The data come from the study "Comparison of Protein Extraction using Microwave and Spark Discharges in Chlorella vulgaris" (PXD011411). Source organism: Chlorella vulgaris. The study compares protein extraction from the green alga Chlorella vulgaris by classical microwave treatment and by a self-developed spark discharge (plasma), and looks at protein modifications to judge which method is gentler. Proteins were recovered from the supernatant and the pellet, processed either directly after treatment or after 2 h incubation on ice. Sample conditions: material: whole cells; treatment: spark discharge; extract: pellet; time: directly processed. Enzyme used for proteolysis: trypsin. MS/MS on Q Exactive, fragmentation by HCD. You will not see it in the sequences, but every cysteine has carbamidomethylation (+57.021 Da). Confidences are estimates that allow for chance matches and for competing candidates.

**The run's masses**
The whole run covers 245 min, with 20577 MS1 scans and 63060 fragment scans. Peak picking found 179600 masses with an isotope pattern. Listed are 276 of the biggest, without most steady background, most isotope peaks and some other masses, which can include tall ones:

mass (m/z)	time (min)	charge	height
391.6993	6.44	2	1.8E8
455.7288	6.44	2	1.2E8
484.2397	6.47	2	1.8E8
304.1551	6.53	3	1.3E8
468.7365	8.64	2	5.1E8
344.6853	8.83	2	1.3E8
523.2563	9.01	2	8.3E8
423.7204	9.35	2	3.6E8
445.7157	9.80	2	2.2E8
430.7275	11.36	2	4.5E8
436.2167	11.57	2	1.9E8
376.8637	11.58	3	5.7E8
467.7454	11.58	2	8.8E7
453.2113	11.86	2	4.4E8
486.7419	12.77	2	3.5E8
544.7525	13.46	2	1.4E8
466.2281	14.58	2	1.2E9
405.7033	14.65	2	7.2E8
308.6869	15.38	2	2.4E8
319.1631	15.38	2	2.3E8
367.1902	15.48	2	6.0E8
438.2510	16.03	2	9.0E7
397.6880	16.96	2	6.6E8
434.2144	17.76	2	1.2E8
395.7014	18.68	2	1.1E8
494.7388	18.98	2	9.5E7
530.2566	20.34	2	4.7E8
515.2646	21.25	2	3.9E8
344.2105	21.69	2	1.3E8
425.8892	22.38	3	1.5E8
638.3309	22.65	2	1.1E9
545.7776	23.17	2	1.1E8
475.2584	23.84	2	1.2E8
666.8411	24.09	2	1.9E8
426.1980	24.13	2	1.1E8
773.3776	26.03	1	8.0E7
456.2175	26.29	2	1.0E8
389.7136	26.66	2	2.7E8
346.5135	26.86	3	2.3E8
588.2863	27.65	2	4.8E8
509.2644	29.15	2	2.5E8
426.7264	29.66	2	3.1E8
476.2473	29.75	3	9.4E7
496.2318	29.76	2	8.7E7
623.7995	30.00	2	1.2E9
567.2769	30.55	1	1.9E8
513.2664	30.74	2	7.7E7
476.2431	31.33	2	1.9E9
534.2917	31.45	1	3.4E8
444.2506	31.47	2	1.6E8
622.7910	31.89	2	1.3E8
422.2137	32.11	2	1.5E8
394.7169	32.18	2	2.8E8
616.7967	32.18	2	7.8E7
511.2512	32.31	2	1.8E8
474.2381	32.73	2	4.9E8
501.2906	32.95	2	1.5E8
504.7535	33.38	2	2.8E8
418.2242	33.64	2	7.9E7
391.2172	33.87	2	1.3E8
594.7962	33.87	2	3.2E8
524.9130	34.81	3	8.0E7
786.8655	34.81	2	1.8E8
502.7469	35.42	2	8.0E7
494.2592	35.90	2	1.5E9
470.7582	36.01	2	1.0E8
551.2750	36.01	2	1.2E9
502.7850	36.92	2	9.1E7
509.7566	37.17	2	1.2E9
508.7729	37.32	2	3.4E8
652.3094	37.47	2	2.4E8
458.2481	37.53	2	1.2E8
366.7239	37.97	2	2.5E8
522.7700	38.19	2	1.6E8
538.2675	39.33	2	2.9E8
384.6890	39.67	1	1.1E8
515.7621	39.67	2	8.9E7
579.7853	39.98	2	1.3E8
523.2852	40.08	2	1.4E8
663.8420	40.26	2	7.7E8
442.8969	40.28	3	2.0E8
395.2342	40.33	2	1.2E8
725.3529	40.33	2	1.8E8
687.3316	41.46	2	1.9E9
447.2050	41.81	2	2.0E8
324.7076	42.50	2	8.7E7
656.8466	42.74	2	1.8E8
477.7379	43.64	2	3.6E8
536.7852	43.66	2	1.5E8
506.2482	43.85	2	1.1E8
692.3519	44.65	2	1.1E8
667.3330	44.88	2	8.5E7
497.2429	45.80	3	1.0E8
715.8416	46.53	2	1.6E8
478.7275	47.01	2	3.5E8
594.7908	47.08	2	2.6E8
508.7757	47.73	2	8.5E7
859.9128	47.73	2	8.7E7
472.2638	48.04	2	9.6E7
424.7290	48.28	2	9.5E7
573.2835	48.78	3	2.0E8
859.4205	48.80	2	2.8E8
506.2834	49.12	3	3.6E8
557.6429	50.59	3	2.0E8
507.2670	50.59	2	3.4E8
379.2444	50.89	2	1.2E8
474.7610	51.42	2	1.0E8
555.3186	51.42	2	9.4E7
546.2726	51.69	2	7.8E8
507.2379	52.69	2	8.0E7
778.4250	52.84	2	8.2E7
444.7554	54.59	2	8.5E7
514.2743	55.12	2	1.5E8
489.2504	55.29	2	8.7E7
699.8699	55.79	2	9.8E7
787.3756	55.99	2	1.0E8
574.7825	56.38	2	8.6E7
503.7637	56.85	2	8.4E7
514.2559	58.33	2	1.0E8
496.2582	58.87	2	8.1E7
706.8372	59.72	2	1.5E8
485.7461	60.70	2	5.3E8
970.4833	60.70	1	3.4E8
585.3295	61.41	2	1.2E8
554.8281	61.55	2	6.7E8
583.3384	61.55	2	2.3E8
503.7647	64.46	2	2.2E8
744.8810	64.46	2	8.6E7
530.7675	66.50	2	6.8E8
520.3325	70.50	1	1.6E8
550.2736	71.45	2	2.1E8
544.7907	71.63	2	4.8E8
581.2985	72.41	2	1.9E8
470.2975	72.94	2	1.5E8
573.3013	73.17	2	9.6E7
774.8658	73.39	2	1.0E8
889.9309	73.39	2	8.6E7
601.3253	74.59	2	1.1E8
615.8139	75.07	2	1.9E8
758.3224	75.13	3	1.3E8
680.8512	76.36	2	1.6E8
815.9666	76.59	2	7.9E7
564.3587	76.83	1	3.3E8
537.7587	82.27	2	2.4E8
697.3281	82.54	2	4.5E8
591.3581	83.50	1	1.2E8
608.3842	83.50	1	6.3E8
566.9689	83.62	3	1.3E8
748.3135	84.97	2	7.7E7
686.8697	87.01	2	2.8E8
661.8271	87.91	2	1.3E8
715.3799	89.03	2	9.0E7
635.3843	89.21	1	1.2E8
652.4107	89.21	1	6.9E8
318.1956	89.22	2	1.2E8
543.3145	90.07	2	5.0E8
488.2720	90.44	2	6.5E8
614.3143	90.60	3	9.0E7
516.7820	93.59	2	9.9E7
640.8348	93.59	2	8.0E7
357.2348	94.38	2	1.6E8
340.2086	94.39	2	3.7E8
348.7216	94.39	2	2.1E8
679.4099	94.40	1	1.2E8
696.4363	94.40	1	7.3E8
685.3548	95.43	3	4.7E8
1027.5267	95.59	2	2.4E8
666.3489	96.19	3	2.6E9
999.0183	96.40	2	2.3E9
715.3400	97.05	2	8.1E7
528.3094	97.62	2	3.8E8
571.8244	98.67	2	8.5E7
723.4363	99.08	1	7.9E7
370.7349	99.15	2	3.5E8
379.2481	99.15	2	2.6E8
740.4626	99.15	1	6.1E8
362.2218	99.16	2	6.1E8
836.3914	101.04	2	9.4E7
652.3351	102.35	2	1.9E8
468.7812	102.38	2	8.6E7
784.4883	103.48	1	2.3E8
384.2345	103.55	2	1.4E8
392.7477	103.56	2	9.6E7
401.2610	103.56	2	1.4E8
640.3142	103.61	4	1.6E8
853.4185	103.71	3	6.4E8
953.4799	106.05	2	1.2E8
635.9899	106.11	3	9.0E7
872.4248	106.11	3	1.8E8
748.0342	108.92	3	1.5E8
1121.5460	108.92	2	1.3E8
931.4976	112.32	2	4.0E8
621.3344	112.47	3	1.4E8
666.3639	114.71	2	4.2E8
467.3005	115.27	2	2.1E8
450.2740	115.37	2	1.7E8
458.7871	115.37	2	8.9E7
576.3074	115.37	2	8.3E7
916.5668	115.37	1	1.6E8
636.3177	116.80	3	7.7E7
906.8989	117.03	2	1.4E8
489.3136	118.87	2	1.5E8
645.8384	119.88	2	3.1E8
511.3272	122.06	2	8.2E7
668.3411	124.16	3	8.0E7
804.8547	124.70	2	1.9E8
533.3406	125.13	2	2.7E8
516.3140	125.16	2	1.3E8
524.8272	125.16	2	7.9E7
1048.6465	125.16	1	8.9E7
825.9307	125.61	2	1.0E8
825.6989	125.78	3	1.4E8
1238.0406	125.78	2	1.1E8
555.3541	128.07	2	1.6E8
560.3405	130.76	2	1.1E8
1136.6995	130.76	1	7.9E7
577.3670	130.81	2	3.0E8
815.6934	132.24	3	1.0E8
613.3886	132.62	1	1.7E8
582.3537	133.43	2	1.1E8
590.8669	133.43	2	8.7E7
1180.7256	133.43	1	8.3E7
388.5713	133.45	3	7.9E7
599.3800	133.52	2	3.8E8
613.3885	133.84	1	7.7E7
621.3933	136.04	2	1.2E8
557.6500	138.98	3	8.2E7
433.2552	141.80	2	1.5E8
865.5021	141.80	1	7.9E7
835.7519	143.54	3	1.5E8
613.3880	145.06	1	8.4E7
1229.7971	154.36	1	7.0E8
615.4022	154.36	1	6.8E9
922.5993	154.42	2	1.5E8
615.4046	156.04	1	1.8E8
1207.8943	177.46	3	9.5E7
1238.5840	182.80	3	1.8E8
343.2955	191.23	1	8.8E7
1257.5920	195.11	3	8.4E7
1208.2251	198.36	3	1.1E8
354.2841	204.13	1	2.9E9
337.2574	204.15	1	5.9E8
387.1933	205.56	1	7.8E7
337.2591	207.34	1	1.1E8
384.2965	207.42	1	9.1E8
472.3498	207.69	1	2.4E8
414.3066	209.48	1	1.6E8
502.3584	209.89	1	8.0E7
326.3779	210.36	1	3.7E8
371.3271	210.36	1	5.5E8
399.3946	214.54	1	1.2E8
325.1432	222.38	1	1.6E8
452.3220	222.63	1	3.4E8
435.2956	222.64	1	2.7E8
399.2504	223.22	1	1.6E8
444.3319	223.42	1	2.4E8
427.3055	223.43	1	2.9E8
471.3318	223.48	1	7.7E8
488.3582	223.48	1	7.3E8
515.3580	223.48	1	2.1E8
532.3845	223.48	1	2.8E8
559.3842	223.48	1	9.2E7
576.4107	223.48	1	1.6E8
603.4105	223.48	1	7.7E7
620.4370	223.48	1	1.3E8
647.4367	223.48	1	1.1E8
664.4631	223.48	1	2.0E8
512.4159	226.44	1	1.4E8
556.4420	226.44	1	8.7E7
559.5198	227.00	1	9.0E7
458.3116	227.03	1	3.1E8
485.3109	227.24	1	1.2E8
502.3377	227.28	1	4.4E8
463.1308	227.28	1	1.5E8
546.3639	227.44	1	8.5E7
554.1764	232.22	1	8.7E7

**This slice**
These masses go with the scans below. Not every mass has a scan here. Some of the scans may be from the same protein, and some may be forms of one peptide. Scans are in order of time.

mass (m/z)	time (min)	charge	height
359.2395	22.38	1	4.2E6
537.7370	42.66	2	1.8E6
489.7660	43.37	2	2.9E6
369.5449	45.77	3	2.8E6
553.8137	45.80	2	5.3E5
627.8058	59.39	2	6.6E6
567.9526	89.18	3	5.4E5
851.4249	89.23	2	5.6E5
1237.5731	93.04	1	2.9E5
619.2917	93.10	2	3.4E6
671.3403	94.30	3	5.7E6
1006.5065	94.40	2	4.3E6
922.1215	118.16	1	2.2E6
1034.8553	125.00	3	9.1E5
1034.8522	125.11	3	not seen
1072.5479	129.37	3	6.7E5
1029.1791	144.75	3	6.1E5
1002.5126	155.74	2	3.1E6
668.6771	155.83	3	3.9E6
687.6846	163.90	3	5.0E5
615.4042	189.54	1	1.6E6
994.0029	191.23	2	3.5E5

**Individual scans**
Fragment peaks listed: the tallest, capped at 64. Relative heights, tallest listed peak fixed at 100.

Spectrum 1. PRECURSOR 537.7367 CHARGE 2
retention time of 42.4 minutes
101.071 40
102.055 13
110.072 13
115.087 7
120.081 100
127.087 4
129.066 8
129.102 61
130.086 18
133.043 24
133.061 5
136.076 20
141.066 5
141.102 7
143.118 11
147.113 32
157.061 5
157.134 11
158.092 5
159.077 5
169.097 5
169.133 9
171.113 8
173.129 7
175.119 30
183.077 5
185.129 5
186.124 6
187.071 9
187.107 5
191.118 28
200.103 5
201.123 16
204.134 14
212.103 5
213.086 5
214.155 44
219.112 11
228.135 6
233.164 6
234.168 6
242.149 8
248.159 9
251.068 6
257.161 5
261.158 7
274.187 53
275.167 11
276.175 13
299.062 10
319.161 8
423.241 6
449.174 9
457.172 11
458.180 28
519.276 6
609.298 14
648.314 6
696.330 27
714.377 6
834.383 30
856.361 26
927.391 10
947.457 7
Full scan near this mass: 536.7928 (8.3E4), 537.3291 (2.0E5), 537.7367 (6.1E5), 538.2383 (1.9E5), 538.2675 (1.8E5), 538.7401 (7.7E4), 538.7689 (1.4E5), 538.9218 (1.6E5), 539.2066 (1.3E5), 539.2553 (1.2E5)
Suggested sequence: FACSGYDVR (prob. 99%)
From: Uncharacterized protein (D9Q98_001862, A0A9D4TV81)
Peaks accounted for: y1 at 175.119; y2 at 274.187; y5 at 609.298; y6 at 696.330; y7 at 856.361; y8 at 927.391; b2 at 219.112; y1-NH3 at 158.092; y2-NH3 at 257.161; a2 at 191.118; imm F at 120.081; imm C(cam) at 133.043; imm Y at 136.076

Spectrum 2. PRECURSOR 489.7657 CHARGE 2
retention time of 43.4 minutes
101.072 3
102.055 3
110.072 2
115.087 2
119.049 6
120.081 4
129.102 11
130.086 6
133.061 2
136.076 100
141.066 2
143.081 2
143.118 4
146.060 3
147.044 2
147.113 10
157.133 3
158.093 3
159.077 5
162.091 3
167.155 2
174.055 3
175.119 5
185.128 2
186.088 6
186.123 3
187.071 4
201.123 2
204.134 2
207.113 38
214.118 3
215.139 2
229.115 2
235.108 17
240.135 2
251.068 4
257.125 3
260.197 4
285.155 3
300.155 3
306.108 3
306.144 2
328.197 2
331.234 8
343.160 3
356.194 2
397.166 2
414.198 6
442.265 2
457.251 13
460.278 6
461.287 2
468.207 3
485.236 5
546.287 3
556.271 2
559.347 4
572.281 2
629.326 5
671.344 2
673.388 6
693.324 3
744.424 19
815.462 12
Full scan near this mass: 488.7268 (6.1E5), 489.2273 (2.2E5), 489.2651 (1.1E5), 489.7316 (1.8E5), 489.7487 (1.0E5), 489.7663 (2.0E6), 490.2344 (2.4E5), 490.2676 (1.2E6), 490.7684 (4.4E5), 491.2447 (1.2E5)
Suggested sequence: YAANVEALK (prob. 99%)
From: Uncharacterized protein (D9Q98_001862, A0A9D4TV81)
Peaks accounted for: y1 at 147.113; y2 at 260.197; y3 at 331.234; y4 at 460.278; y5 at 559.347; y6 at 673.388; y7 at 744.424; y8 at 815.462; b2 at 235.108; b3 at 306.144; y1-H2O at 129.102; y1-NH3 at 130.086; y4-H2O at 442.265; a2 at 207.113; internal-AA-CO at 115.087; internal-AA at 143.081; internal-AL-CO at 157.133; internal-AN-CO at 158.093; internal-AL at 185.128; internal-AN at 186.088; internal-NV-CO at 186.123; internal-NV at 214.118; internal-AAN at 257.125; internal-ANV at 285.155; internal-VEA at 300.155; internal-NVE at 343.160; internal-AANV at 356.194; internal-ANVE at 414.198; imm E at 102.055; imm Y at 136.076

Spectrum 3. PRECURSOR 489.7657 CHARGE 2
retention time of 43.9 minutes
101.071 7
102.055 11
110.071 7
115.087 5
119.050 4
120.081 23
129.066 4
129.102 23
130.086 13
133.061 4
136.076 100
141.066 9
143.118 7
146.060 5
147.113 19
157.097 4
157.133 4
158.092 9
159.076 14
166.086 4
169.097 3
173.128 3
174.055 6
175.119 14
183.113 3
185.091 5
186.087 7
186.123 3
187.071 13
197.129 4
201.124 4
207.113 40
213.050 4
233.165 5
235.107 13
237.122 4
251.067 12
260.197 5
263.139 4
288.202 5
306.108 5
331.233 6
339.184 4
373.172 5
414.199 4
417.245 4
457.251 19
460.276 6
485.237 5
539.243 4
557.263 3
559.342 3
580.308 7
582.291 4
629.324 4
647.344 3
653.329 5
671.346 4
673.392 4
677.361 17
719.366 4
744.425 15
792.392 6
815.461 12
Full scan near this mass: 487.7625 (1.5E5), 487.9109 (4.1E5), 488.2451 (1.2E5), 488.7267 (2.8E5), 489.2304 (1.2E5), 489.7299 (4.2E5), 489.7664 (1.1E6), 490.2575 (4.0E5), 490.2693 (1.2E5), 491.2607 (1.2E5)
The same precursor as scan 2. The peaks in common include scan 2's y1, y2, y3, y4, y5, y6, y7 and y8.
Suggested sequence: YAANVEALK (prob. 99%)
From: Uncharacterized protein (D9Q98_001862, A0A9D4TV81)
Peaks accounted for: y1 at 147.113; y2 at 260.197; y3 at 331.233; y4 at 460.276; y5 at 559.342; y6 at 673.392; y7 at 744.425; y8 at 815.461; b2 at 235.107; y1-H2O at 129.102; y1-NH3 at 130.086; a2 at 207.113; internal-AN-CO at 158.092; internal-AN at 186.087; internal-ANVE at 414.199; imm E at 102.055; imm Y at 136.076

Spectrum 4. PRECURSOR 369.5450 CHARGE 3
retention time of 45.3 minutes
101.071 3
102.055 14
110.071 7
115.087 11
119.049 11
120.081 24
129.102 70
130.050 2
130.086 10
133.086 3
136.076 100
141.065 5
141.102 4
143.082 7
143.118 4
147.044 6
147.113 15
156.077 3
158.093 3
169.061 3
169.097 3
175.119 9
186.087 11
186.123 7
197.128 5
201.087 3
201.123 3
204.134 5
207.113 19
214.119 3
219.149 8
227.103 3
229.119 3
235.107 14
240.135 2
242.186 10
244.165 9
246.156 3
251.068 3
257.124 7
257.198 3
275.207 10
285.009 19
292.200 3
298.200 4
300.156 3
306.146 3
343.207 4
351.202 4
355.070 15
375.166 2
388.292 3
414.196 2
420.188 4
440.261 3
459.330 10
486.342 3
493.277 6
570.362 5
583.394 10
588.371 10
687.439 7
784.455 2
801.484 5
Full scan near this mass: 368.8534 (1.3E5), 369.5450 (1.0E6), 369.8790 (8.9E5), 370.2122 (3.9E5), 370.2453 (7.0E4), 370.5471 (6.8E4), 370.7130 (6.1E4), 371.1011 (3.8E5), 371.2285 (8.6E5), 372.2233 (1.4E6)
Compared with scan 2, the neutral mass is about 128.10 Da heavier. The peaks in common include scan 2's b2, b3 and y1. Shifted by that mass: scan 2's y2 to 388.292 (y3 here), y3 to 459.330 (y4 here), y4 to 588.371 (y5 here), y5 to 687.439 (y6 here), y6 to 801.484 (y7 here).
Suggested sequence: YAANVEALKK (prob. 99%)
From: Uncharacterized protein (D9Q98_001862, A0A9D4TV81)
Peaks accounted for: y1 at 147.113; y2 at 275.207; y3 at 388.292; y4 at 459.330; y5 at 588.371; y6 at 687.439; y7 at 801.484; b2 at 235.107; b3 at 306.146; b4 at 420.188; y1-H2O at 129.102; y1-NH3 at 130.086; y2-H2O at 257.198; y5-H2O at 570.362; y7-NH3 at 784.455; a2 at 207.113; internal-AAN at 257.124; internal-VEA at 300.156; internal-ANVE at 414.196; imm E at 102.055; imm Y at 136.076

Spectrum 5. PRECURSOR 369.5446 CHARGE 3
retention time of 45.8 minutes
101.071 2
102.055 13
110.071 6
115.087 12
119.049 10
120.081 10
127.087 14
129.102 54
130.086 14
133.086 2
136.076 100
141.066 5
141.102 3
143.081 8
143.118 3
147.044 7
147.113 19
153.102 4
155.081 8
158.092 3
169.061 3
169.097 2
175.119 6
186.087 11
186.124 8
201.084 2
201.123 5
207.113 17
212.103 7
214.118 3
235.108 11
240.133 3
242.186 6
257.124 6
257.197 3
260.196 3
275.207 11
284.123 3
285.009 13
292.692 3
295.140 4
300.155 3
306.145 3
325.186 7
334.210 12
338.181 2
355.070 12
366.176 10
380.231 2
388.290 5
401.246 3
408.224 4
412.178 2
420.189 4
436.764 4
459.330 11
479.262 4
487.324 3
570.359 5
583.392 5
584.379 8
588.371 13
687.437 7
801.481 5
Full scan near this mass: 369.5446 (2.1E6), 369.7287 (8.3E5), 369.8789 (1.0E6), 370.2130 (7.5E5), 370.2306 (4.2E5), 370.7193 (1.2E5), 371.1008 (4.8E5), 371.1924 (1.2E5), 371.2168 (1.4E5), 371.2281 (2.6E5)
The same precursor as scan 4. Shared peaks include that scan's b4, y1, y2, y3, y4, y5, y6 and y7.
Suggested sequence: YAANVEALKK (prob. 99%)
From: Uncharacterized protein (D9Q98_001862, A0A9D4TV81)
Peaks accounted for: y1 at 147.113; y2 at 275.207; y3 at 388.290; y4 at 459.330; y5 at 588.371; y6 at 687.437; y7 at 801.481; y7^2 at 401.246; y8^2 at 436.764; b2 at 235.108; b3 at 306.145; b4 at 420.189; y1-H2O at 129.102; y1-NH3 at 130.086; y2-H2O at 257.197; y5-H2O at 570.359; a2 at 207.113; internal-AA-CO at 115.087; internal-AA at 143.081; internal-AN-CO at 158.092; internal-AN at 186.087; internal-NV-CO at 186.124; internal-NV at 214.118; internal-LK at 242.186; internal-AAN at 257.124; internal-VEA at 300.155; imm E at 102.055; imm Y at 136.076

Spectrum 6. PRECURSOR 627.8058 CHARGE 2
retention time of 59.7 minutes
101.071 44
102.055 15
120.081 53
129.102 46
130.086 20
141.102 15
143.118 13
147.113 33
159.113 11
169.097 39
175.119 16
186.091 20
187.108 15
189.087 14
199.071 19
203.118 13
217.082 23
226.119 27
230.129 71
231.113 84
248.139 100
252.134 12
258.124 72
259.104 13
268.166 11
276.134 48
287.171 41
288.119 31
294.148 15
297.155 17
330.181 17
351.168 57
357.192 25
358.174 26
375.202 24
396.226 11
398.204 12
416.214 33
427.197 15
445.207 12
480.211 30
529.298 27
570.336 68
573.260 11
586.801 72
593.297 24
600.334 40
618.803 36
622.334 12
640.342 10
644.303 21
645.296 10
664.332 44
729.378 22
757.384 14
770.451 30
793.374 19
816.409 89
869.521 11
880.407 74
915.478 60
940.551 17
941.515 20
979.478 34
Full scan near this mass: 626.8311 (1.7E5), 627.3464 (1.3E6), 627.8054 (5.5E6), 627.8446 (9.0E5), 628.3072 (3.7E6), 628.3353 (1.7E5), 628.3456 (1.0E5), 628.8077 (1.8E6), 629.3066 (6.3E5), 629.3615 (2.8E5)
Suggested sequence: QFVSEALEGM[Oxidation]K (prob. 99%)
From: Uncharacterized protein (D9Q98_001862, A0A9D4TV81)
Peaks accounted for: y1 at 147.113; y2 at 294.148; y3 at 351.168; y4 at 480.211; y5 at 593.297; y5^2 at 297.155; y6 at 664.332; y7 at 793.374; y8 at 880.407; y9 at 979.478; b2 at 276.134; b3 at 375.202; y1-H2O at 129.102; y1-NH3 at 130.086; y3-CH4SO at 287.171; y4-CH4SO at 416.214; y5-CH4SO at 529.298; y6-CH4SO at 600.334; y7-CH4SO at 729.378; y8-CH4SO at 816.409; y9-CH4SO at 915.478; b2-H2O at 258.124; b2-NH3 at 259.104; b3-H2O at 357.192; b3-NH3 at 358.174; b4-NH3 at 445.207; b5-H2O at 573.260; b6-H2O at 644.303; b7-H2O at 757.384; a1 at 101.071; a2 at 248.139; parent-H2O^2 at 618.803; internal-VS-CO at 159.113; internal-VS-H2O at 169.097; internal-VS at 187.108; internal-SE-CO at 189.087; internal-SE-H2O at 199.071; internal-SE at 217.082; internal-SEA at 288.119; imm E at 102.055; imm F at 120.081

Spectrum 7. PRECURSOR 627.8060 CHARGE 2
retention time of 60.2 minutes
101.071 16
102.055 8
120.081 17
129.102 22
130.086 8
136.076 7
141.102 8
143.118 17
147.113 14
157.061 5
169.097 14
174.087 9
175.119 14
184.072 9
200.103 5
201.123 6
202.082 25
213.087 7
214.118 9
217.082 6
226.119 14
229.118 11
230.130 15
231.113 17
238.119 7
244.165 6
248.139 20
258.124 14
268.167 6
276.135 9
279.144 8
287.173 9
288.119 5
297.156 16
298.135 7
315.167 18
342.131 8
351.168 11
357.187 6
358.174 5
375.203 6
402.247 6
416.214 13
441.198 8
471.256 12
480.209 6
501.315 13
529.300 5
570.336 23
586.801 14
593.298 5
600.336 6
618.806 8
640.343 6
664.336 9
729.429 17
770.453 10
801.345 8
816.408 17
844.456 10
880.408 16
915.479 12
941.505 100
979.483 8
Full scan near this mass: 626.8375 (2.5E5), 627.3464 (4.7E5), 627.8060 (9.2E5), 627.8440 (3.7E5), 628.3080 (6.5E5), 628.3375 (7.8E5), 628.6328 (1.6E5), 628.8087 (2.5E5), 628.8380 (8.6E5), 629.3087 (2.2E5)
Same precursor as scan 6. The peaks in common include that scan's y1, y3, y4, y5, y5^2, y6, y8 and y9.
Suggested sequence: QFVSEALEGM[Oxidation]K (prob. 99%)
From: Uncharacterized protein (D9Q98_001862, A0A9D4TV81)
Peaks accounted for: y1 at 147.113; y3 at 351.168; y4 at 480.209; y5 at 593.298; y5^2 at 297.156; y6 at 664.336; y8 at 880.408; y9 at 979.483; b2 at 276.135; b3 at 375.203; y1-H2O at 129.102; y1-NH3 at 130.086; y3-CH4SO at 287.173; y4-CH4SO at 416.214; y5-CH4SO at 529.300; y6-CH4SO at 600.336; y8-CH4SO at 816.408; y9-CH4SO at 915.479; b2-H2O at 258.124; b3-H2O at 357.187; b3-NH3 at 358.174; a1 at 101.071; a2 at 248.139; parent-H2O^2 at 618.806; internal-SEA at 288.119; imm E at 102.055; imm F at 120.081
Probable second peptide in the scan: NSLPDEVVVQR, 2+, precursor 628.34. Ions: y1 at 175.119; b2 at 202.082; b3 at 315.167; y3 at 402.247; y4 at 501.315; y6 at 729.429; y7 at 844.456; y8 at 941.505

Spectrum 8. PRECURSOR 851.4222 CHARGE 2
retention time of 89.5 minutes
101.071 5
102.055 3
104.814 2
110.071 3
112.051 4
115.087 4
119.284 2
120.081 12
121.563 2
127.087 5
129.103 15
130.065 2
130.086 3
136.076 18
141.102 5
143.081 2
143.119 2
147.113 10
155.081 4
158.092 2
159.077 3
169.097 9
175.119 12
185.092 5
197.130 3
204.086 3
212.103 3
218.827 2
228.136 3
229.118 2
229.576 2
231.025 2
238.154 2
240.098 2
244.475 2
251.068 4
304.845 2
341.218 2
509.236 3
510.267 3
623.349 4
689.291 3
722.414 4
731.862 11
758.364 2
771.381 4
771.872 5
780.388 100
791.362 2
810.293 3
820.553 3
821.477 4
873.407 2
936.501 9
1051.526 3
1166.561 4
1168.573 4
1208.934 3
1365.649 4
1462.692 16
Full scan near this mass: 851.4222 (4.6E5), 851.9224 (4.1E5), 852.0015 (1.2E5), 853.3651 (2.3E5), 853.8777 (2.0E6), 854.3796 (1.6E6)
Suggested sequence: AAPPAQDDDVVLSTFR (prob. 99%)
From: Uncharacterized protein (D9Q98_001862, A0A9D4TV81)
Peaks accounted for: y1 at 175.119; y4 at 510.267; y5 at 623.349; y6 at 722.414; y7 at 821.477; y8 at 936.501; y9 at 1051.526; y10 at 1166.561; y12 at 1365.649; y13 at 1462.692; y13^2 at 731.862; y14^2 at 780.388; b2 at 143.081; y1-NH3 at 158.092; y14-H2O^2 at 771.381; y14-NH3^2 at 771.872; a2 at 115.087; internal-AP-CO at 141.102; internal-AP at 169.097; internal-PPAQD at 509.236; imm Q at 101.071; imm F at 120.081

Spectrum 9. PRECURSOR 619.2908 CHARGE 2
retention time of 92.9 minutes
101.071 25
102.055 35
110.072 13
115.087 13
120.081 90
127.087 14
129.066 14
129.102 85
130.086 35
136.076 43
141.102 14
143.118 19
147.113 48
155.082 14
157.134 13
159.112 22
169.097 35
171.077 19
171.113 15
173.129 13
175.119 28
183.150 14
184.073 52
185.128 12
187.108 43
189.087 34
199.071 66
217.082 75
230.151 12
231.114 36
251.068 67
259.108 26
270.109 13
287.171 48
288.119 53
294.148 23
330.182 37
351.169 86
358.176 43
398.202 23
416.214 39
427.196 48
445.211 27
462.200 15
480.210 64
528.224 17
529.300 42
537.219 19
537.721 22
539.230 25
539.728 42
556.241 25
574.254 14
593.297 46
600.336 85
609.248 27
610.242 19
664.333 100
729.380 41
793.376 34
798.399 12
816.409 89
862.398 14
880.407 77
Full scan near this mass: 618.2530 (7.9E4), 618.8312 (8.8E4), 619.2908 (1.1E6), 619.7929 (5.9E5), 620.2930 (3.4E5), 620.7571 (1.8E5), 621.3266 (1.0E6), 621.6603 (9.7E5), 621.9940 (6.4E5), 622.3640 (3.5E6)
Relative to scan 6, the neutral mass is about 17.03 Da lighter. The peaks in common include that scan's y1, y2, y3, y4, y5, y6, y7 and y8. Shifted by that mass: scan 6's b2 to 259.108, b3 to 358.176.
Suggested sequence: [Gln->pyro-Glu]-QFVSEALEGM[Oxidation]K (prob. 99%)
From: Uncharacterized protein (D9Q98_001862, A0A9D4TV81)
Peaks accounted for: y1 at 147.113; y2 at 294.148; y3 at 351.169; y4 at 480.210; y5 at 593.297; y6 at 664.333; y7 at 793.376; y8 at 880.407; b2 at 259.108; b3 at 358.176; b4 at 445.211; b5 at 574.254; y1-H2O at 129.102; y1-NH3 at 130.086; y2-CH4SO at 230.151; y3-CH4SO at 287.171; y4-CH4SO at 416.214; y4-H2O at 462.200; y5-CH4SO at 529.300; y6-CH4SO at 600.336; y7-CH4SO at 729.380; y8-CH4SO at 816.409; y8-H2O at 862.398; b4-H2O at 427.196; b5-H2O at 556.241; a2 at 231.114; a3 at 330.182; internal-SEA-H2O at 270.109; internal-SEA at 288.119; imm Q at 101.071; imm E at 102.055; imm F at 120.081

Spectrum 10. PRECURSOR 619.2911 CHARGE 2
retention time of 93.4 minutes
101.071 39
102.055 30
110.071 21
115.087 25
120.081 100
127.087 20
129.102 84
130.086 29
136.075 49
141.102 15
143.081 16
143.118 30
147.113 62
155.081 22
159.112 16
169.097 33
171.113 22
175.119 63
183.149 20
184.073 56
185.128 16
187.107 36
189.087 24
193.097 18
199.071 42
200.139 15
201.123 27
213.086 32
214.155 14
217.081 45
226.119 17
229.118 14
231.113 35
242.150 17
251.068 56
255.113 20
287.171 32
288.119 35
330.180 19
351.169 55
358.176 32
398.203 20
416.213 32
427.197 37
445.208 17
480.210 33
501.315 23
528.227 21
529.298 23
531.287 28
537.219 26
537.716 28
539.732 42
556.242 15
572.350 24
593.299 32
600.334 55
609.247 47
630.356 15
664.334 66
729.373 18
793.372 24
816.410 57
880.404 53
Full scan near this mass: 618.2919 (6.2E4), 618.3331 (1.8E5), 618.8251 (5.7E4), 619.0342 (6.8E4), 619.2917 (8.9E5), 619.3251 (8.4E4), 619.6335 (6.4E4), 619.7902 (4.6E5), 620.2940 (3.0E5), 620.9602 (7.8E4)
Same precursor as scan 9. Shared peaks include scan 9's b4, y1, y3, y4, y5, y6, y7 and y8.
Suggested sequence: [Gln->pyro-Glu]-QFVSEALEGM[Oxidation]K (prob. 99%)
From: Uncharacterized protein (D9Q98_001862, A0A9D4TV81)
Peaks accounted for: y1 at 147.113; y3 at 351.169; y4 at 480.210; y5 at 593.299; y6 at 664.334; y7 at 793.372; y8 at 880.404; b3 at 358.176; b4 at 445.208; y1-H2O at 129.102; y1-NH3 at 130.086; y3-CH4SO at 287.171; y4-CH4SO at 416.213; y5-CH4SO at 529.298; y6-CH4SO at 600.334; y7-CH4SO at 729.373; y8-CH4SO at 816.410; b4-H2O at 427.197; b5-H2O at 556.242; a2 at 231.113; a3 at 330.180; internal-SEA at 288.119; imm Q at 101.071; imm E at 102.055; imm F at 120.081

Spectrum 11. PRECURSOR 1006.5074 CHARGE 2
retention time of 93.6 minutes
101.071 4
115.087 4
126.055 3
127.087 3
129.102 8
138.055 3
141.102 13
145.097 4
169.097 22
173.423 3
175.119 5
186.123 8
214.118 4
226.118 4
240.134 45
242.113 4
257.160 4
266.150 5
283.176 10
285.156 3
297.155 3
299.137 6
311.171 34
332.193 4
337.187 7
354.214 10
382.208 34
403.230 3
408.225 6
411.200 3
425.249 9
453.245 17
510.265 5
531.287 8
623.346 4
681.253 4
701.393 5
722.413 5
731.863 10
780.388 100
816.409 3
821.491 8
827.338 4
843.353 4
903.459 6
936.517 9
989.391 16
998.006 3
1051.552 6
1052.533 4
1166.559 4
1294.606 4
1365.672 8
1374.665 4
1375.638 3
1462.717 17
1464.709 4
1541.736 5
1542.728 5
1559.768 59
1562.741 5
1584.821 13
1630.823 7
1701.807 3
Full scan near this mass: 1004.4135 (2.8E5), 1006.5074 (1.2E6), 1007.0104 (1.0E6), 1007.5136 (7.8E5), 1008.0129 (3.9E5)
Compared with scan 8, this peptide measures about 310.17 Da heavier. Shared peaks include that scan's y6, y7, y8, y10, y12, y13, y13^2 and y14^2. Moved by the same mass: scan 8's b2 to 453.245 (b6 here).
Suggested sequence: AAPAAAPPAQDDDVVLSTFR (prob. 95%)
From: Uncharacterized protein (D9Q98_001862, A0A9D4TV81)
Peaks accounted for: y1 at 175.119; y4 at 510.265; y5 at 623.346; y6 at 722.413; y7 at 821.491; y8 at 936.517; y9 at 1051.552; y10 at 1166.559; y11 at 1294.606; y12 at 1365.672; y13 at 1462.717; y13^2 at 731.863; y14 at 1559.768; y14^2 at 780.388; y15 at 1630.823; b3 at 240.134; b4 at 311.171; b5 at 382.208; b6 at 453.245; y14-H2O at 1541.736; y14-NH3 at 1542.728; a2 at 115.087; a4 at 283.176; a5 at 354.214; a6 at 425.249; parent-NH3^2 at 998.006; internal-AP-CO at 141.102; internal-AP at 169.097; internal-AAA at 214.118; internal-APP at 266.150; internal-PAQ at 297.155; internal-AAPP at 337.187; internal-PAAAP at 408.225; imm Q at 101.071

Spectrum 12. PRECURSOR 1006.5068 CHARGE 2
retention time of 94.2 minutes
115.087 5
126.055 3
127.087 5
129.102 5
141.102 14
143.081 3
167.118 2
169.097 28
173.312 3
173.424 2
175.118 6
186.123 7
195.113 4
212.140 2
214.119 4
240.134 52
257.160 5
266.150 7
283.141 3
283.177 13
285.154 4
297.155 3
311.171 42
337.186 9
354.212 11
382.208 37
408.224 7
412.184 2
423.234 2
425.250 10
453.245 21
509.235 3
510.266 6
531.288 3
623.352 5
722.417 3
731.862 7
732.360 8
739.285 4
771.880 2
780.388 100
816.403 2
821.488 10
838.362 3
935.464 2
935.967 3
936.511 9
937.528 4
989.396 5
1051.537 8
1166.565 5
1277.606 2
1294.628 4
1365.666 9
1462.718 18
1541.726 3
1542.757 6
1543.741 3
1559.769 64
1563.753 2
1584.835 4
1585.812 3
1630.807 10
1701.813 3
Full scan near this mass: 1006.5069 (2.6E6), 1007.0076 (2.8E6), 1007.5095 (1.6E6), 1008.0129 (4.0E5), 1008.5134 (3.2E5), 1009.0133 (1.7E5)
The same precursor as scan 11. The peaks in common include scan 11's y10, y11, y12, y13, y13^2, y14, y14^2 and y15.
Suggested sequence: AAPAAAPPAQDDDVVLSTFR (prob. 99%)
From: Uncharacterized protein (D9Q98_001862, A0A9D4TV81)
Peaks accounted for: y1 at 175.118; y3 at 423.234; y4 at 510.266; y5 at 623.352; y6 at 722.417; y7 at 821.488; y8 at 936.511; y9 at 1051.537; y10 at 1166.565; y11 at 1294.628; y12 at 1365.666; y13 at 1462.718; y13^2 at 731.862; y14 at 1559.769; y14^2 at 780.388; y15 at 1630.807; y18^2 at 935.464; b2 at 143.081; b3 at 240.134; b4 at 311.171; b5 at 382.208; b6 at 453.245; y11-NH3 at 1277.606; y14-NH3^2 at 771.880; a2 at 115.087; a3 at 212.140; a4 at 283.177; a5 at 354.212; a6 at 425.250; internal-AP-CO at 141.102; internal-PP-CO at 167.118; internal-AP at 169.097; internal-PP at 195.113; internal-AAA at 214.119; internal-APP at 266.150; internal-PAQ at 297.155; internal-AAPP at 337.186; internal-PAAAP at 408.224; internal-PAQD at 412.184; internal-PPAQD at 509.235; y13^2+i at 732.360; y18^2+i at 935.967

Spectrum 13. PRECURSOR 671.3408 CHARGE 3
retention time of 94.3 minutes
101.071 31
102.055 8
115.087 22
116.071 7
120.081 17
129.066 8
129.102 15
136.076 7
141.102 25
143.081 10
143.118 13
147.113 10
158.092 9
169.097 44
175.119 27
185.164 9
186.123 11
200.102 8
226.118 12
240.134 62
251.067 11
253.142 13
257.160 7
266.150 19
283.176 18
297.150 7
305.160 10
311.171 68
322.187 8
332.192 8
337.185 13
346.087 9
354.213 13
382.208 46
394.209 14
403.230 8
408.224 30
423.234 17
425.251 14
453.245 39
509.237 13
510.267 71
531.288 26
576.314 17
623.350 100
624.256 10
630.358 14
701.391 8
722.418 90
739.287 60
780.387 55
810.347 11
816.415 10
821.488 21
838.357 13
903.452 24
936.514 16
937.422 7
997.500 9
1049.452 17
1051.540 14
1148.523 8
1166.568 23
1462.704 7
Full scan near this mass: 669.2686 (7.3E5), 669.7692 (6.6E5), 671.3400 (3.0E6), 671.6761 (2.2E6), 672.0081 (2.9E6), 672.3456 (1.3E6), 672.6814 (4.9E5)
The same neutral mass as scan 11, in a different charge state. The peaks in common include that scan's y5, y6, y7, y8, y9, y10, y13 and y14^2.
Suggested sequence: AAPAAAPPAQDDDVVLSTFR (prob. 99%)
From: Uncharacterized protein (D9Q98_001862, A0A9D4TV81)
Peaks accounted for: y1 at 175.119; y2 at 322.187; y3 at 423.234; y4 at 510.267; y5 at 623.350; y6 at 722.418; y7 at 821.488; y8 at 936.514; y9 at 1051.540; y10 at 1166.568; y13 at 1462.704; y14^2 at 780.387; b2 at 143.081; b3 at 240.134; b4 at 311.171; b5 at 382.208; b6 at 453.245; y1-NH3 at 158.092; y2-NH3 at 305.160; a2 at 115.087; a4 at 283.176; a5 at 354.213; a6 at 425.251; internal-AP-CO at 141.102; internal-AP at 169.097; internal-AQ at 200.102; internal-APP at 266.150; internal-AAPP at 337.185; internal-DDD at 346.087; internal-PPAQ at 394.209; internal-PAAAP at 408.224; internal-PPAQD at 509.237; imm Q at 101.071; imm F at 120.081

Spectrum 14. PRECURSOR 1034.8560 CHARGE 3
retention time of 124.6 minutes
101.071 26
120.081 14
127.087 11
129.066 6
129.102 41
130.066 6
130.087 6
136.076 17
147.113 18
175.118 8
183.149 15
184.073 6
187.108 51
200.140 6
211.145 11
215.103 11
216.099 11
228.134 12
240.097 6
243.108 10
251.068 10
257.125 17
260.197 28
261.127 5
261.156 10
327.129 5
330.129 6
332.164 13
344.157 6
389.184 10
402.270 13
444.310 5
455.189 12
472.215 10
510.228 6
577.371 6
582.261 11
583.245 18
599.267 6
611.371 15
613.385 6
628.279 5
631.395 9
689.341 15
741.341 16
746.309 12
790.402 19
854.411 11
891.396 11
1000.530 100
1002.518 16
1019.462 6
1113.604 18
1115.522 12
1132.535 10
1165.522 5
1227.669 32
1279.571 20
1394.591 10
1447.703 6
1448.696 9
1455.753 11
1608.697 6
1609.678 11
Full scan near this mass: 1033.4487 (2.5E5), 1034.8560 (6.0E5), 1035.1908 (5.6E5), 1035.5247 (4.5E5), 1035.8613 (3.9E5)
Suggested sequence: QSQQQYQQLM[Oxidation]AGLQNINLPLTGDDAAIK (prob. 99%)
From: Uncharacterized protein (D9Q98_001862, A0A9D4TV81)
Peaks accounted for: y1 at 147.113; y2 at 260.197; y4 at 402.270; y7 at 689.341; y8 at 790.402; y10 at 1000.530; y11 at 1113.604; y12 at 1227.669; b2 at 216.099; b3 at 344.157; b4 at 472.215; b7 at 891.396; b8 at 1019.462; b9 at 1132.535; b10 at 1279.571; y1-H2O at 129.102; y1-NH3 at 130.087; b3-NH3 at 327.129; b4-NH3 at 455.189; b5-H2O at 582.261; b5-NH3 at 583.245; b6-NH3 at 746.309; b9-NH3 at 1115.522; a1 at 101.071; internal-AG at 129.066; internal-LP-CO at 183.149; internal-NI-CO at 200.140; internal-LP at 211.145; internal-NI at 228.134; internal-QN at 243.108; internal-QQ at 257.125; internal-LM[Oxidation] at 261.127; internal-LM[Oxidation]A at 332.164; internal-QLM[Oxidation] at 389.184; internal-PLTGDD at 599.267; imm Y at 136.076

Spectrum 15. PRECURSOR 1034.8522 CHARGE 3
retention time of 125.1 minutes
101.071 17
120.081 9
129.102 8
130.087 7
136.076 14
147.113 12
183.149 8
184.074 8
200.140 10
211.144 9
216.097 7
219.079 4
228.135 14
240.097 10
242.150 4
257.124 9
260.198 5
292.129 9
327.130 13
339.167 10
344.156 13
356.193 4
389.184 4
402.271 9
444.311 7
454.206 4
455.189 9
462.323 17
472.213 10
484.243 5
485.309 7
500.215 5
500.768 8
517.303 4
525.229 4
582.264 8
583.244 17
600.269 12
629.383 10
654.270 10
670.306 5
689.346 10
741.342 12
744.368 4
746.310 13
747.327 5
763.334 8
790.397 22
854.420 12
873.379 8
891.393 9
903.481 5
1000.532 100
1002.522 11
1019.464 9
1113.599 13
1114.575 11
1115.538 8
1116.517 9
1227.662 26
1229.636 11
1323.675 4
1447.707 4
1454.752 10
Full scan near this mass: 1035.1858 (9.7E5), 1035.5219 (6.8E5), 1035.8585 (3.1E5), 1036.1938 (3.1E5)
Same precursor as scan 14. Shared peaks include that scan's y1, y2, y4, y7, y8, y10, y11 and y12.
Suggested sequence: QSQQQYQQLM[Oxidation]AGLQNINLPLTGDDAAIK (prob. 99%)
From: Uncharacterized protein (D9Q98_001862, A0A9D4TV81)
Peaks accounted for: y1 at 147.113; y2 at 260.198; y4 at 402.271; y5 at 517.303; y7 at 689.346; y8 at 790.397; y9 at 903.481; y10 at 1000.532; y10^2 at 500.768; y11 at 1113.599; y12 at 1227.662; b2 at 216.097; b3 at 344.156; b4 at 472.213; b5 at 600.269; b6 at 763.334; b7 at 891.393; b8 at 1019.464; y1-H2O at 129.102; y1-NH3 at 130.087; b3-NH3 at 327.130; b4-H2O at 454.206; b4-NH3 at 455.189; b5-H2O at 582.264; b5-NH3 at 583.244; b6-NH3 at 746.310; b7-H2O at 873.379; a1 at 101.071; internal-LP-CO at 183.149; internal-NI-CO at 200.140; internal-LP at 211.144; internal-M[Oxidation]A at 219.079; internal-NI at 228.135; internal-QL at 242.150; internal-QQ at 257.124; internal-QY at 292.129; internal-LQN at 356.193; internal-QLM[Oxidation] at 389.184; internal-PLTGD at 484.243; imm Y at 136.076

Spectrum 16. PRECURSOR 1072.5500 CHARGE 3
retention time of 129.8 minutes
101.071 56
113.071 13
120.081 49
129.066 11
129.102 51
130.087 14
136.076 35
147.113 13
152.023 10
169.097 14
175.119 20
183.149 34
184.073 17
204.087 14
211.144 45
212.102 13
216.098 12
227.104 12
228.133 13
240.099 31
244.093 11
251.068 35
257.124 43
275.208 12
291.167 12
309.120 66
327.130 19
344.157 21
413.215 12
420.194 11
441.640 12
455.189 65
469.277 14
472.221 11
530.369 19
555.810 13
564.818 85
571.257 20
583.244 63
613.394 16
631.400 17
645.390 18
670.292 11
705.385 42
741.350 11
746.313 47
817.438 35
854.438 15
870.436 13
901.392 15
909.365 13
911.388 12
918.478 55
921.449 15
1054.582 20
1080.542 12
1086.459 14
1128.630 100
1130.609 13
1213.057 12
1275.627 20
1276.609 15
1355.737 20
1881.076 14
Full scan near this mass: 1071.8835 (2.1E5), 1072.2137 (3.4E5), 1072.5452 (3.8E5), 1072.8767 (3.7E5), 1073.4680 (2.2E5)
Suggested sequence: QSQQQYQQLMAGLQN[Deamidated]INLPLTGDDAAIKK (prob. 30%); alternatively QSQQQYQQ[Deamidated]LMAGLQNINLPLTGDDAAIKK (prob. 15%); alternatively QSQQQYQ[Deamidated]QLMAGLQNINLPLTGDDAAIKK (prob. 15%); alternatively QSQQQYQQLMAGLQ[Deamidated]NINLPLTGDDAAIKK (prob. 10%); alternatively none of these (prob. 30%)
From: Uncharacterized protein (D9Q98_001862, A0A9D4TV81), if the peptide is right
Fragments explained for the first candidate: y1 at 147.113; y2 at 275.208; y5 at 530.369; y6 at 645.390; y8 at 817.438; y9 at 918.478; y11 at 1128.630; y11^2 at 564.818; y13 at 1355.737; b2 at 216.098; b3 at 344.157; b4 at 472.221; y1-H2O at 129.102; y1-NH3 at 130.087; y11-H2O^2 at 555.810; b3-NH3 at 327.130; b4-NH3 at 455.189; b5-NH3 at 583.244; b6-NH3 at 746.313; a1 at 101.071; internal-AG at 129.066; internal-LP-CO at 183.149; internal-LP at 211.144; internal-IN at 228.133; internal-QN[Deamidated] at 244.093; internal-QQ at 257.124; imm Y at 136.076

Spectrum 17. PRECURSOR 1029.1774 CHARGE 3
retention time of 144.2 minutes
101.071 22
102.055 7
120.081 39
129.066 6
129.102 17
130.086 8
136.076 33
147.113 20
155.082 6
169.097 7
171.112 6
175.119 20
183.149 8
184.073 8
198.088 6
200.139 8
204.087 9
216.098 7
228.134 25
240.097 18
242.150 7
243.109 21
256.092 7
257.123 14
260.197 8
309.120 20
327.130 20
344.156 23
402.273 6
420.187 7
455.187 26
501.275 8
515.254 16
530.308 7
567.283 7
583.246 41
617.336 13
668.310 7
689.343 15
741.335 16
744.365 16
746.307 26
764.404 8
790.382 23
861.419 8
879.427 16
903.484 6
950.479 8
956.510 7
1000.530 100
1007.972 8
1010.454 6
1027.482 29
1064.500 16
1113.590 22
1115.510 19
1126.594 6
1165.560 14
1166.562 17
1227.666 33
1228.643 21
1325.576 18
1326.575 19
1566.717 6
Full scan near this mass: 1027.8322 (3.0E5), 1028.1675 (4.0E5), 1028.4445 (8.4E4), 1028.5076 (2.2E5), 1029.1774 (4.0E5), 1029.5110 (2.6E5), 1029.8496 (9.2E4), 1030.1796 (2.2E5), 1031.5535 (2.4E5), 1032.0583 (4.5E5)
Against scan 15, the neutral mass is about 17.02 Da lighter. The peaks in common include that scan's y1, y2, y4, y7, y8, y9, y10 and y12. Moved by the same mass: scan 15's b3 to 327.130, b4 to 455.187, b5 to 583.246, b6 to 746.307.
Suggested sequence: [Gln->pyro-Glu]-QSQQQYQQLM[Oxidation]AGLQNINLPLTGDDAAIK (prob. 90%)
From: Uncharacterized protein (D9Q98_001862, A0A9D4TV81)
Peaks accounted for: y1 at 147.113; y2 at 260.197; y4 at 402.273; y7 at 689.343; y8 at 790.382; y9 at 903.484; y10 at 1000.530; y12 at 1227.666; b3 at 327.130; b4 at 455.187; b5 at 583.246; b6 at 746.307; b9 at 1115.510; y1-H2O at 129.102; y1-NH3 at 130.086; b3-H2O at 309.120; internal-AGL at 242.150; internal-SQQ at 344.156; internal-QQY at 420.187; imm Q at 101.071; imm Y at 136.076

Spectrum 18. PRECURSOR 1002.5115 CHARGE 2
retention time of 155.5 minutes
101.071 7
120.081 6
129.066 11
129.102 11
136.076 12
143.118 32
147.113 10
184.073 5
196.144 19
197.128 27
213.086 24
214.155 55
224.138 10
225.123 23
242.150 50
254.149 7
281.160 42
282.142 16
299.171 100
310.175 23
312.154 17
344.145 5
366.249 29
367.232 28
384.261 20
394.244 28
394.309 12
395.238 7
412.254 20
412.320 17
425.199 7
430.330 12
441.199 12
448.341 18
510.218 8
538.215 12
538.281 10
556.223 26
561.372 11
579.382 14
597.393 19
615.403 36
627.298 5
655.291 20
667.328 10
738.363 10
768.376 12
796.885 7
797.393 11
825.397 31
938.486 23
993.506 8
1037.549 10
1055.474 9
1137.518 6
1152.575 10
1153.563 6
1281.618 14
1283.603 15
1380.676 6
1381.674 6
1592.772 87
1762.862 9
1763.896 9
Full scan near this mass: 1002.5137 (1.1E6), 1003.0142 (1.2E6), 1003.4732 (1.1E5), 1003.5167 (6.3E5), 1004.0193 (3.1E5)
Suggested sequence: QIGIPDVEDVISAELDYK (prob. 99%)
From: Uncharacterized protein (D9Q98_001862, A0A9D4TV81)
Peaks accounted for: y1 at 147.113; y2 at 310.175; y3 at 425.199; y4 at 538.281; y5 at 667.328; y6 at 738.363; y7 at 825.397; y8 at 938.486; y9 at 1037.549; y10 at 1152.575; y11 at 1281.618; y12 at 1380.676; y14 at 1592.772; y14^2 at 796.885; y16 at 1762.862; b2 at 242.150; b3 at 299.171; b4 at 412.254; y1-H2O at 129.102; b2-H2O at 224.138; b2-NH3 at 225.123; b3-H2O at 281.160; b3-NH3 at 282.142; b4-H2O at 394.244; a1 at 101.071; a2 at 214.155; a4 at 384.261; parent-H2O^2 at 993.506; internal-PD at 213.086; internal-PDV at 312.154; internal-DVE at 344.145; internal-PDVE at 441.199; internal-PDVED at 556.223; internal-PDVEDV at 655.291; imm Y at 136.076; y14^2+i at 797.393; y12+i at 1381.674

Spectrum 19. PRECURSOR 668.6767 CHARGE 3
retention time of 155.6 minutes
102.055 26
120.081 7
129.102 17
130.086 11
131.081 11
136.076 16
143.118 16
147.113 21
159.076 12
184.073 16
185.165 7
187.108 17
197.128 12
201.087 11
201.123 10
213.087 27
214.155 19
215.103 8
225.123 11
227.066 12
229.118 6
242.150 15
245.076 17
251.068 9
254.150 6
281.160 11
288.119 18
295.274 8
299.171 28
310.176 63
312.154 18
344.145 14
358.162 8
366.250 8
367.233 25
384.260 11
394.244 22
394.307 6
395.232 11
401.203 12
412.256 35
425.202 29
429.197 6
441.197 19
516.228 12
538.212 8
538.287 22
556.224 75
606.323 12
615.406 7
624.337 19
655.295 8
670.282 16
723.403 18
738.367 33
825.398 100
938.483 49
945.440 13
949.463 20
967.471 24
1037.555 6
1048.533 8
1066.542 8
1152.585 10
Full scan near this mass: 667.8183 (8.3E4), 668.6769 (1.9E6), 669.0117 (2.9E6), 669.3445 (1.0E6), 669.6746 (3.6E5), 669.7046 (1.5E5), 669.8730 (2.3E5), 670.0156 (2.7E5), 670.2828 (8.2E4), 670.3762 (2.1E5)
Same neutral mass as scan 18, at another charge and at about the same time. Recurring here: scan 18's y2, y3, y4, y6, y7, y8, y9 and y10.
Suggested sequence: QIGIPDVEDVISAELDYK (prob. 99%)
From: Uncharacterized protein (D9Q98_001862, A0A9D4TV81)
Peaks accounted for: y1 at 147.113; y2 at 310.176; y3 at 425.202; y4 at 538.287; y6 at 738.367; y7 at 825.398; y8 at 938.483; y9 at 1037.555; y10 at 1152.585; b2 at 242.150; b3 at 299.171; b4 at 412.256; b6 at 624.337; b7 at 723.403; b9 at 967.471; b10 at 1066.542; y1-H2O at 129.102; y1-NH3 at 130.086; b2-NH3 at 225.123; b3-H2O at 281.160; b4-H2O at 394.244; b4-NH3 at 395.232; b6-H2O at 606.323; b9-H2O at 949.463; b10-H2O at 1048.533; a2 at 214.155; a4 at 384.260; internal-SA-CO at 131.081; internal-SA at 159.076; internal-DV-CO at 187.108; internal-AE at 201.087; internal-IS at 201.123; internal-PD at 213.087; internal-DV at 215.103; internal-ED-H2O at 227.066; internal-VE at 229.118; internal-ED at 245.076; internal-SAE at 288.119; internal-PDV at 312.154; internal-DVE at 344.145; internal-ELD at 358.162; internal-ISAE at 401.203; internal-AELD at 429.197; internal-PDVE at 441.197; internal-PDVED at 556.224; internal-PDVEDV at 655.295; imm E at 102.055; imm Y at 136.076

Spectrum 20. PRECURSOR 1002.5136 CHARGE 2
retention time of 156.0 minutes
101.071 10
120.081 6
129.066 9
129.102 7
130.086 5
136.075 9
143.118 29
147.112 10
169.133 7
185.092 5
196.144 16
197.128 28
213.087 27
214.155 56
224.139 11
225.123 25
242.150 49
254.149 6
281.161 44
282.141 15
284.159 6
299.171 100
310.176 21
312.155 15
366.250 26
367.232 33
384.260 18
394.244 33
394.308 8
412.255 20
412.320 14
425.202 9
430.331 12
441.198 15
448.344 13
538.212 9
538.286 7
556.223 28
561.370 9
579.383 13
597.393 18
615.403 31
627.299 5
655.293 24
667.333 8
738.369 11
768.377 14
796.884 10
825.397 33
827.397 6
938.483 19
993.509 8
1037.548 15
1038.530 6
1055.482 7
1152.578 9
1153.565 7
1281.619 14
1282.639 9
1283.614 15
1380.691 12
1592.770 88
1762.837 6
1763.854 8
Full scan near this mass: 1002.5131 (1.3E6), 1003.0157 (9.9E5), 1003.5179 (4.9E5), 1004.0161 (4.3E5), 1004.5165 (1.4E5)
Same precursor as scan 18. The peaks in common include scan 18's y7, y8, y9, y10, y11, y12, y14 and y14^2.
Suggested sequence: QIGIPDVEDVISAELDYK (prob. 99%)
From: Uncharacterized protein (D9Q98_001862, A0A9D4TV81)
Peaks accounted for: y1 at 147.112; y2 at 310.176; y3 at 425.202; y4 at 538.286; y5 at 667.333; y6 at 738.369; y7 at 825.397; y8 at 938.483; y9 at 1037.548; y10 at 1152.578; y11 at 1281.619; y12 at 1380.691; y14 at 1592.770; y14^2 at 796.884; b2 at 242.150; b3 at 299.171; b4 at 412.255; y1-H2O at 129.102; y1-NH3 at 130.086; b2-H2O at 224.139; b2-NH3 at 225.123; b3-H2O at 281.161; b3-NH3 at 282.141; b4-H2O at 394.244; a1 at 101.071; a2 at 214.155; a4 at 384.260; parent-H2O^2 at 993.509; internal-PD-CO at 185.092; internal-PD at 213.087; internal-PDV at 312.155; internal-PDVE at 441.198; internal-PDVED at 556.223; internal-PDVEDV at 655.293; imm Y at 136.075

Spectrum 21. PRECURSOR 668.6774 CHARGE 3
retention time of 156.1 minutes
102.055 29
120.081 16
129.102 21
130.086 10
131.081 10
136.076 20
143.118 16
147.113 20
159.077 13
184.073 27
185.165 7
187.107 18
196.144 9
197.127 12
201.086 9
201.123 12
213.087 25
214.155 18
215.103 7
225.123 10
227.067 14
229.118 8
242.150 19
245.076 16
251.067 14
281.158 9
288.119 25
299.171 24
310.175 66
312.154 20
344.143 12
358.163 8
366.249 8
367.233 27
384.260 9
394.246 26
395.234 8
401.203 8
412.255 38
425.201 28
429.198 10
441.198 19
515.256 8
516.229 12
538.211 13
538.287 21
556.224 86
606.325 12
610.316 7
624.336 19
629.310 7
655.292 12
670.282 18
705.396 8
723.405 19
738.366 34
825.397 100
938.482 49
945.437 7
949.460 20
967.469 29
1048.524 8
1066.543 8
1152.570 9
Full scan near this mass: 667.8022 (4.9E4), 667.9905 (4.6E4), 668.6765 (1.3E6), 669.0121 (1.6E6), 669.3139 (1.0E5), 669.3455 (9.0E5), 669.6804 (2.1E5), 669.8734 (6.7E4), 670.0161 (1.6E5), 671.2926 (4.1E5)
Same neutral mass as scan 18, in a different charge state. The peaks in common include that scan's y1, y2, y3, y4, y6, y7, y8 and y10.
Suggested sequence: QIGIPDVEDVISAELDYK (prob. 99%)
From: Uncharacterized protein (D9Q98_001862, A0A9D4TV81)
Peaks accounted for: y1 at 147.113; y2 at 310.175; y3 at 425.201; y4 at 538.287; y6 at 738.366; y7 at 825.397; y8 at 938.482; y10 at 1152.570; b2 at 242.150; b3 at 299.171; b4 at 412.255; b6 at 624.336; b7 at 723.405; b9 at 967.469; b10 at 1066.543; y1-H2O at 129.102; y1-NH3 at 130.086; b2-NH3 at 225.123; b3-H2O at 281.158; b4-H2O at 394.246; b6-H2O at 606.325; b7-H2O at 705.396; b9-H2O at 949.460; b10-H2O at 1048.524; a2 at 214.155; a4 at 384.260; internal-SA-CO at 131.081; internal-SA at 159.077; internal-DV-CO at 187.107; internal-AE at 201.086; internal-IS at 201.123; internal-PD at 213.087; internal-DV at 215.103; internal-ED-H2O at 227.067; internal-VE at 229.118; internal-ED at 245.076; internal-SAE at 288.119; internal-PDV at 312.154; internal-DVE at 344.143; internal-ELD at 358.163; internal-ISAE at 401.203; internal-AELD at 429.198; internal-PDVE at 441.198; internal-PDVED at 556.224; internal-PDVEDV at 655.292; imm E at 102.055; imm Y at 136.076

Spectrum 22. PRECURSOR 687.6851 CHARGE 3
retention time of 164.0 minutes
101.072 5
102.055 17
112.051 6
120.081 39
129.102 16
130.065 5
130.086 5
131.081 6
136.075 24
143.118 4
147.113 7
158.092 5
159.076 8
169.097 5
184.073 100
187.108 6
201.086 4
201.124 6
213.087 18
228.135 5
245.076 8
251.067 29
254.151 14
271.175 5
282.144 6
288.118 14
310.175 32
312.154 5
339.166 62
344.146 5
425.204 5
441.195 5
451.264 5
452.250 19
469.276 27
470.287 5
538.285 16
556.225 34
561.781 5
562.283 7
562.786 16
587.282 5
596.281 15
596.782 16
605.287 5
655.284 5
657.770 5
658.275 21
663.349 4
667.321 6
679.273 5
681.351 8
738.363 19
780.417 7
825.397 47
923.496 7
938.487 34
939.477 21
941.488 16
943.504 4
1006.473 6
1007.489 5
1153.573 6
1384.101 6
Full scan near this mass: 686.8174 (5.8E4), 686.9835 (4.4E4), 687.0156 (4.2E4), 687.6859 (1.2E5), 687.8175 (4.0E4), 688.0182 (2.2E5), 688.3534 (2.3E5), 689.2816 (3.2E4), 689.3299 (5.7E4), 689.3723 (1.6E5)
Suggested sequence: no peptide assigned

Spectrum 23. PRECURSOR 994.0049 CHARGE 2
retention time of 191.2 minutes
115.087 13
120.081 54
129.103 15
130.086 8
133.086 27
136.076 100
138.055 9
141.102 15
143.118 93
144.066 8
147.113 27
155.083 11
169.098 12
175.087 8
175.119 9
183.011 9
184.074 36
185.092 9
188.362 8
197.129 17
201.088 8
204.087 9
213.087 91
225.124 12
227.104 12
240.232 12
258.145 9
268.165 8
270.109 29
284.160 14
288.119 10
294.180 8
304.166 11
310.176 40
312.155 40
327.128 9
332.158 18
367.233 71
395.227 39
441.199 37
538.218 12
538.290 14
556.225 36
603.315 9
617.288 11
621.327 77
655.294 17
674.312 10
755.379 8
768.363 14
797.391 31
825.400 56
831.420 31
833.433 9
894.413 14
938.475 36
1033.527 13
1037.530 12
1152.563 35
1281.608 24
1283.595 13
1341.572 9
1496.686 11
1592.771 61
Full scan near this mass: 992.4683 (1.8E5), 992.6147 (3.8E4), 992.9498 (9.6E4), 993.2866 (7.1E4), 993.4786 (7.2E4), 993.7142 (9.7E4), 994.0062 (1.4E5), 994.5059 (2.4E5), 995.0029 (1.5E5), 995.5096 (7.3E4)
Relative to scan 19, this peptide measures about 17.01 Da lighter. The peaks in common include scan 19's y1, y2, y4, y7, y8 and y10.
Suggested sequence: [Gln->pyro-Glu]-QIGIPDVEDVISAELDYK (prob. 90%)
From: Uncharacterized protein (D9Q98_001862, A0A9D4TV81)
Peaks accounted for: y1 at 147.113; y2 at 310.176; y4 at 538.290; y7 at 825.400; y8 at 938.475; y10 at 1152.563; y11 at 1281.608; y14 at 1592.771; b2 at 225.124; b4 at 395.227; y1-H2O at 129.103; y1-NH3 at 130.086; a2 at 197.129; a4 at 367.233; internal-GIP at 268.165; internal-SAE-H2O at 270.109; internal-SAE at 288.119; internal-PDV at 312.155; internal-PDVE at 441.199; internal-PDVED at 556.225; internal-PDVEDV at 655.294; imm Y at 136.076

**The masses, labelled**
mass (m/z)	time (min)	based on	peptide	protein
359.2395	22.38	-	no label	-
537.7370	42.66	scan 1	FACSGYDVR	Uncharacterized protein (A0A9D4TV81)
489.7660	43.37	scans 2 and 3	YAANVEALK	Uncharacterized protein (A0A9D4TV81)
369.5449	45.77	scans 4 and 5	YAANVEALKK	Uncharacterized protein (A0A9D4TV81)
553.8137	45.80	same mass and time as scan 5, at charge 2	YAANVEALKK	Uncharacterized protein (A0A9D4TV81)
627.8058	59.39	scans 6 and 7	QFVSEALEGM[Oxidation]K	Uncharacterized protein (A0A9D4TV81)
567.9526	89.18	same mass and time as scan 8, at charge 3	AAPPAQDDDVVLSTFR	Uncharacterized protein (A0A9D4TV81)
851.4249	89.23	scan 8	AAPPAQDDDVVLSTFR	Uncharacterized protein (A0A9D4TV81)
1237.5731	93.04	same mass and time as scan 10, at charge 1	[Gln->pyro-Glu]-QFVSEALEGM[Oxidation]K	Uncharacterized protein (A0A9D4TV81)
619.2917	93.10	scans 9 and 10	[Gln->pyro-Glu]-QFVSEALEGM[Oxidation]K	Uncharacterized protein (A0A9D4TV81)
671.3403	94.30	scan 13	AAPAAAPPAQDDDVVLSTFR	Uncharacterized protein (A0A9D4TV81)
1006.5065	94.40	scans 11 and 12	AAPAAAPPAQDDDVVLSTFR	Uncharacterized protein (A0A9D4TV81)
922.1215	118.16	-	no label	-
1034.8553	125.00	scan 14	QSQQQYQQLM[Oxidation]AGLQNINLPLTGDDAAIK	Uncharacterized protein (A0A9D4TV81)
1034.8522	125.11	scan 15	QSQQQYQQLM[Oxidation]AGLQNINLPLTGDDAAIK	Uncharacterized protein (A0A9D4TV81)
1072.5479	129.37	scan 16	QSQQQYQQLMAGLQN[Deamidated]INLPLTGDDAAIKK (only a guess)	Uncharacterized protein (A0A9D4TV81), if the peptide is right
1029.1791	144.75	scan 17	[Gln->pyro-Glu]-QSQQQYQQLM[Oxidation]AGLQNINLPLTGDDAAIK	Uncharacterized protein (A0A9D4TV81)
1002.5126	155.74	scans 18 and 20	QIGIPDVEDVISAELDYK	Uncharacterized protein (A0A9D4TV81)
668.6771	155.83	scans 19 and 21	QIGIPDVEDVISAELDYK	Uncharacterized protein (A0A9D4TV81)
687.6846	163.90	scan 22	no label	-
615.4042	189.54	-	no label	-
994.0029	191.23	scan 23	[Gln->pyro-Glu]-QIGIPDVEDVISAELDYK	Uncharacterized protein (A0A9D4TV81)

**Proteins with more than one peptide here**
- Scans 1, 2, 3, 4, 5, 6, 7, 8, 9, 10, 11, 12, 13, 14, 15, 17, 18, 19, 20, 21 and 23: 8 peptides of Uncharacterized protein (D9Q98_001862, A0A9D4TV81). These scans cover residues 33-80 and 82-129 of its 233 residues. Scan 16 may belong here too.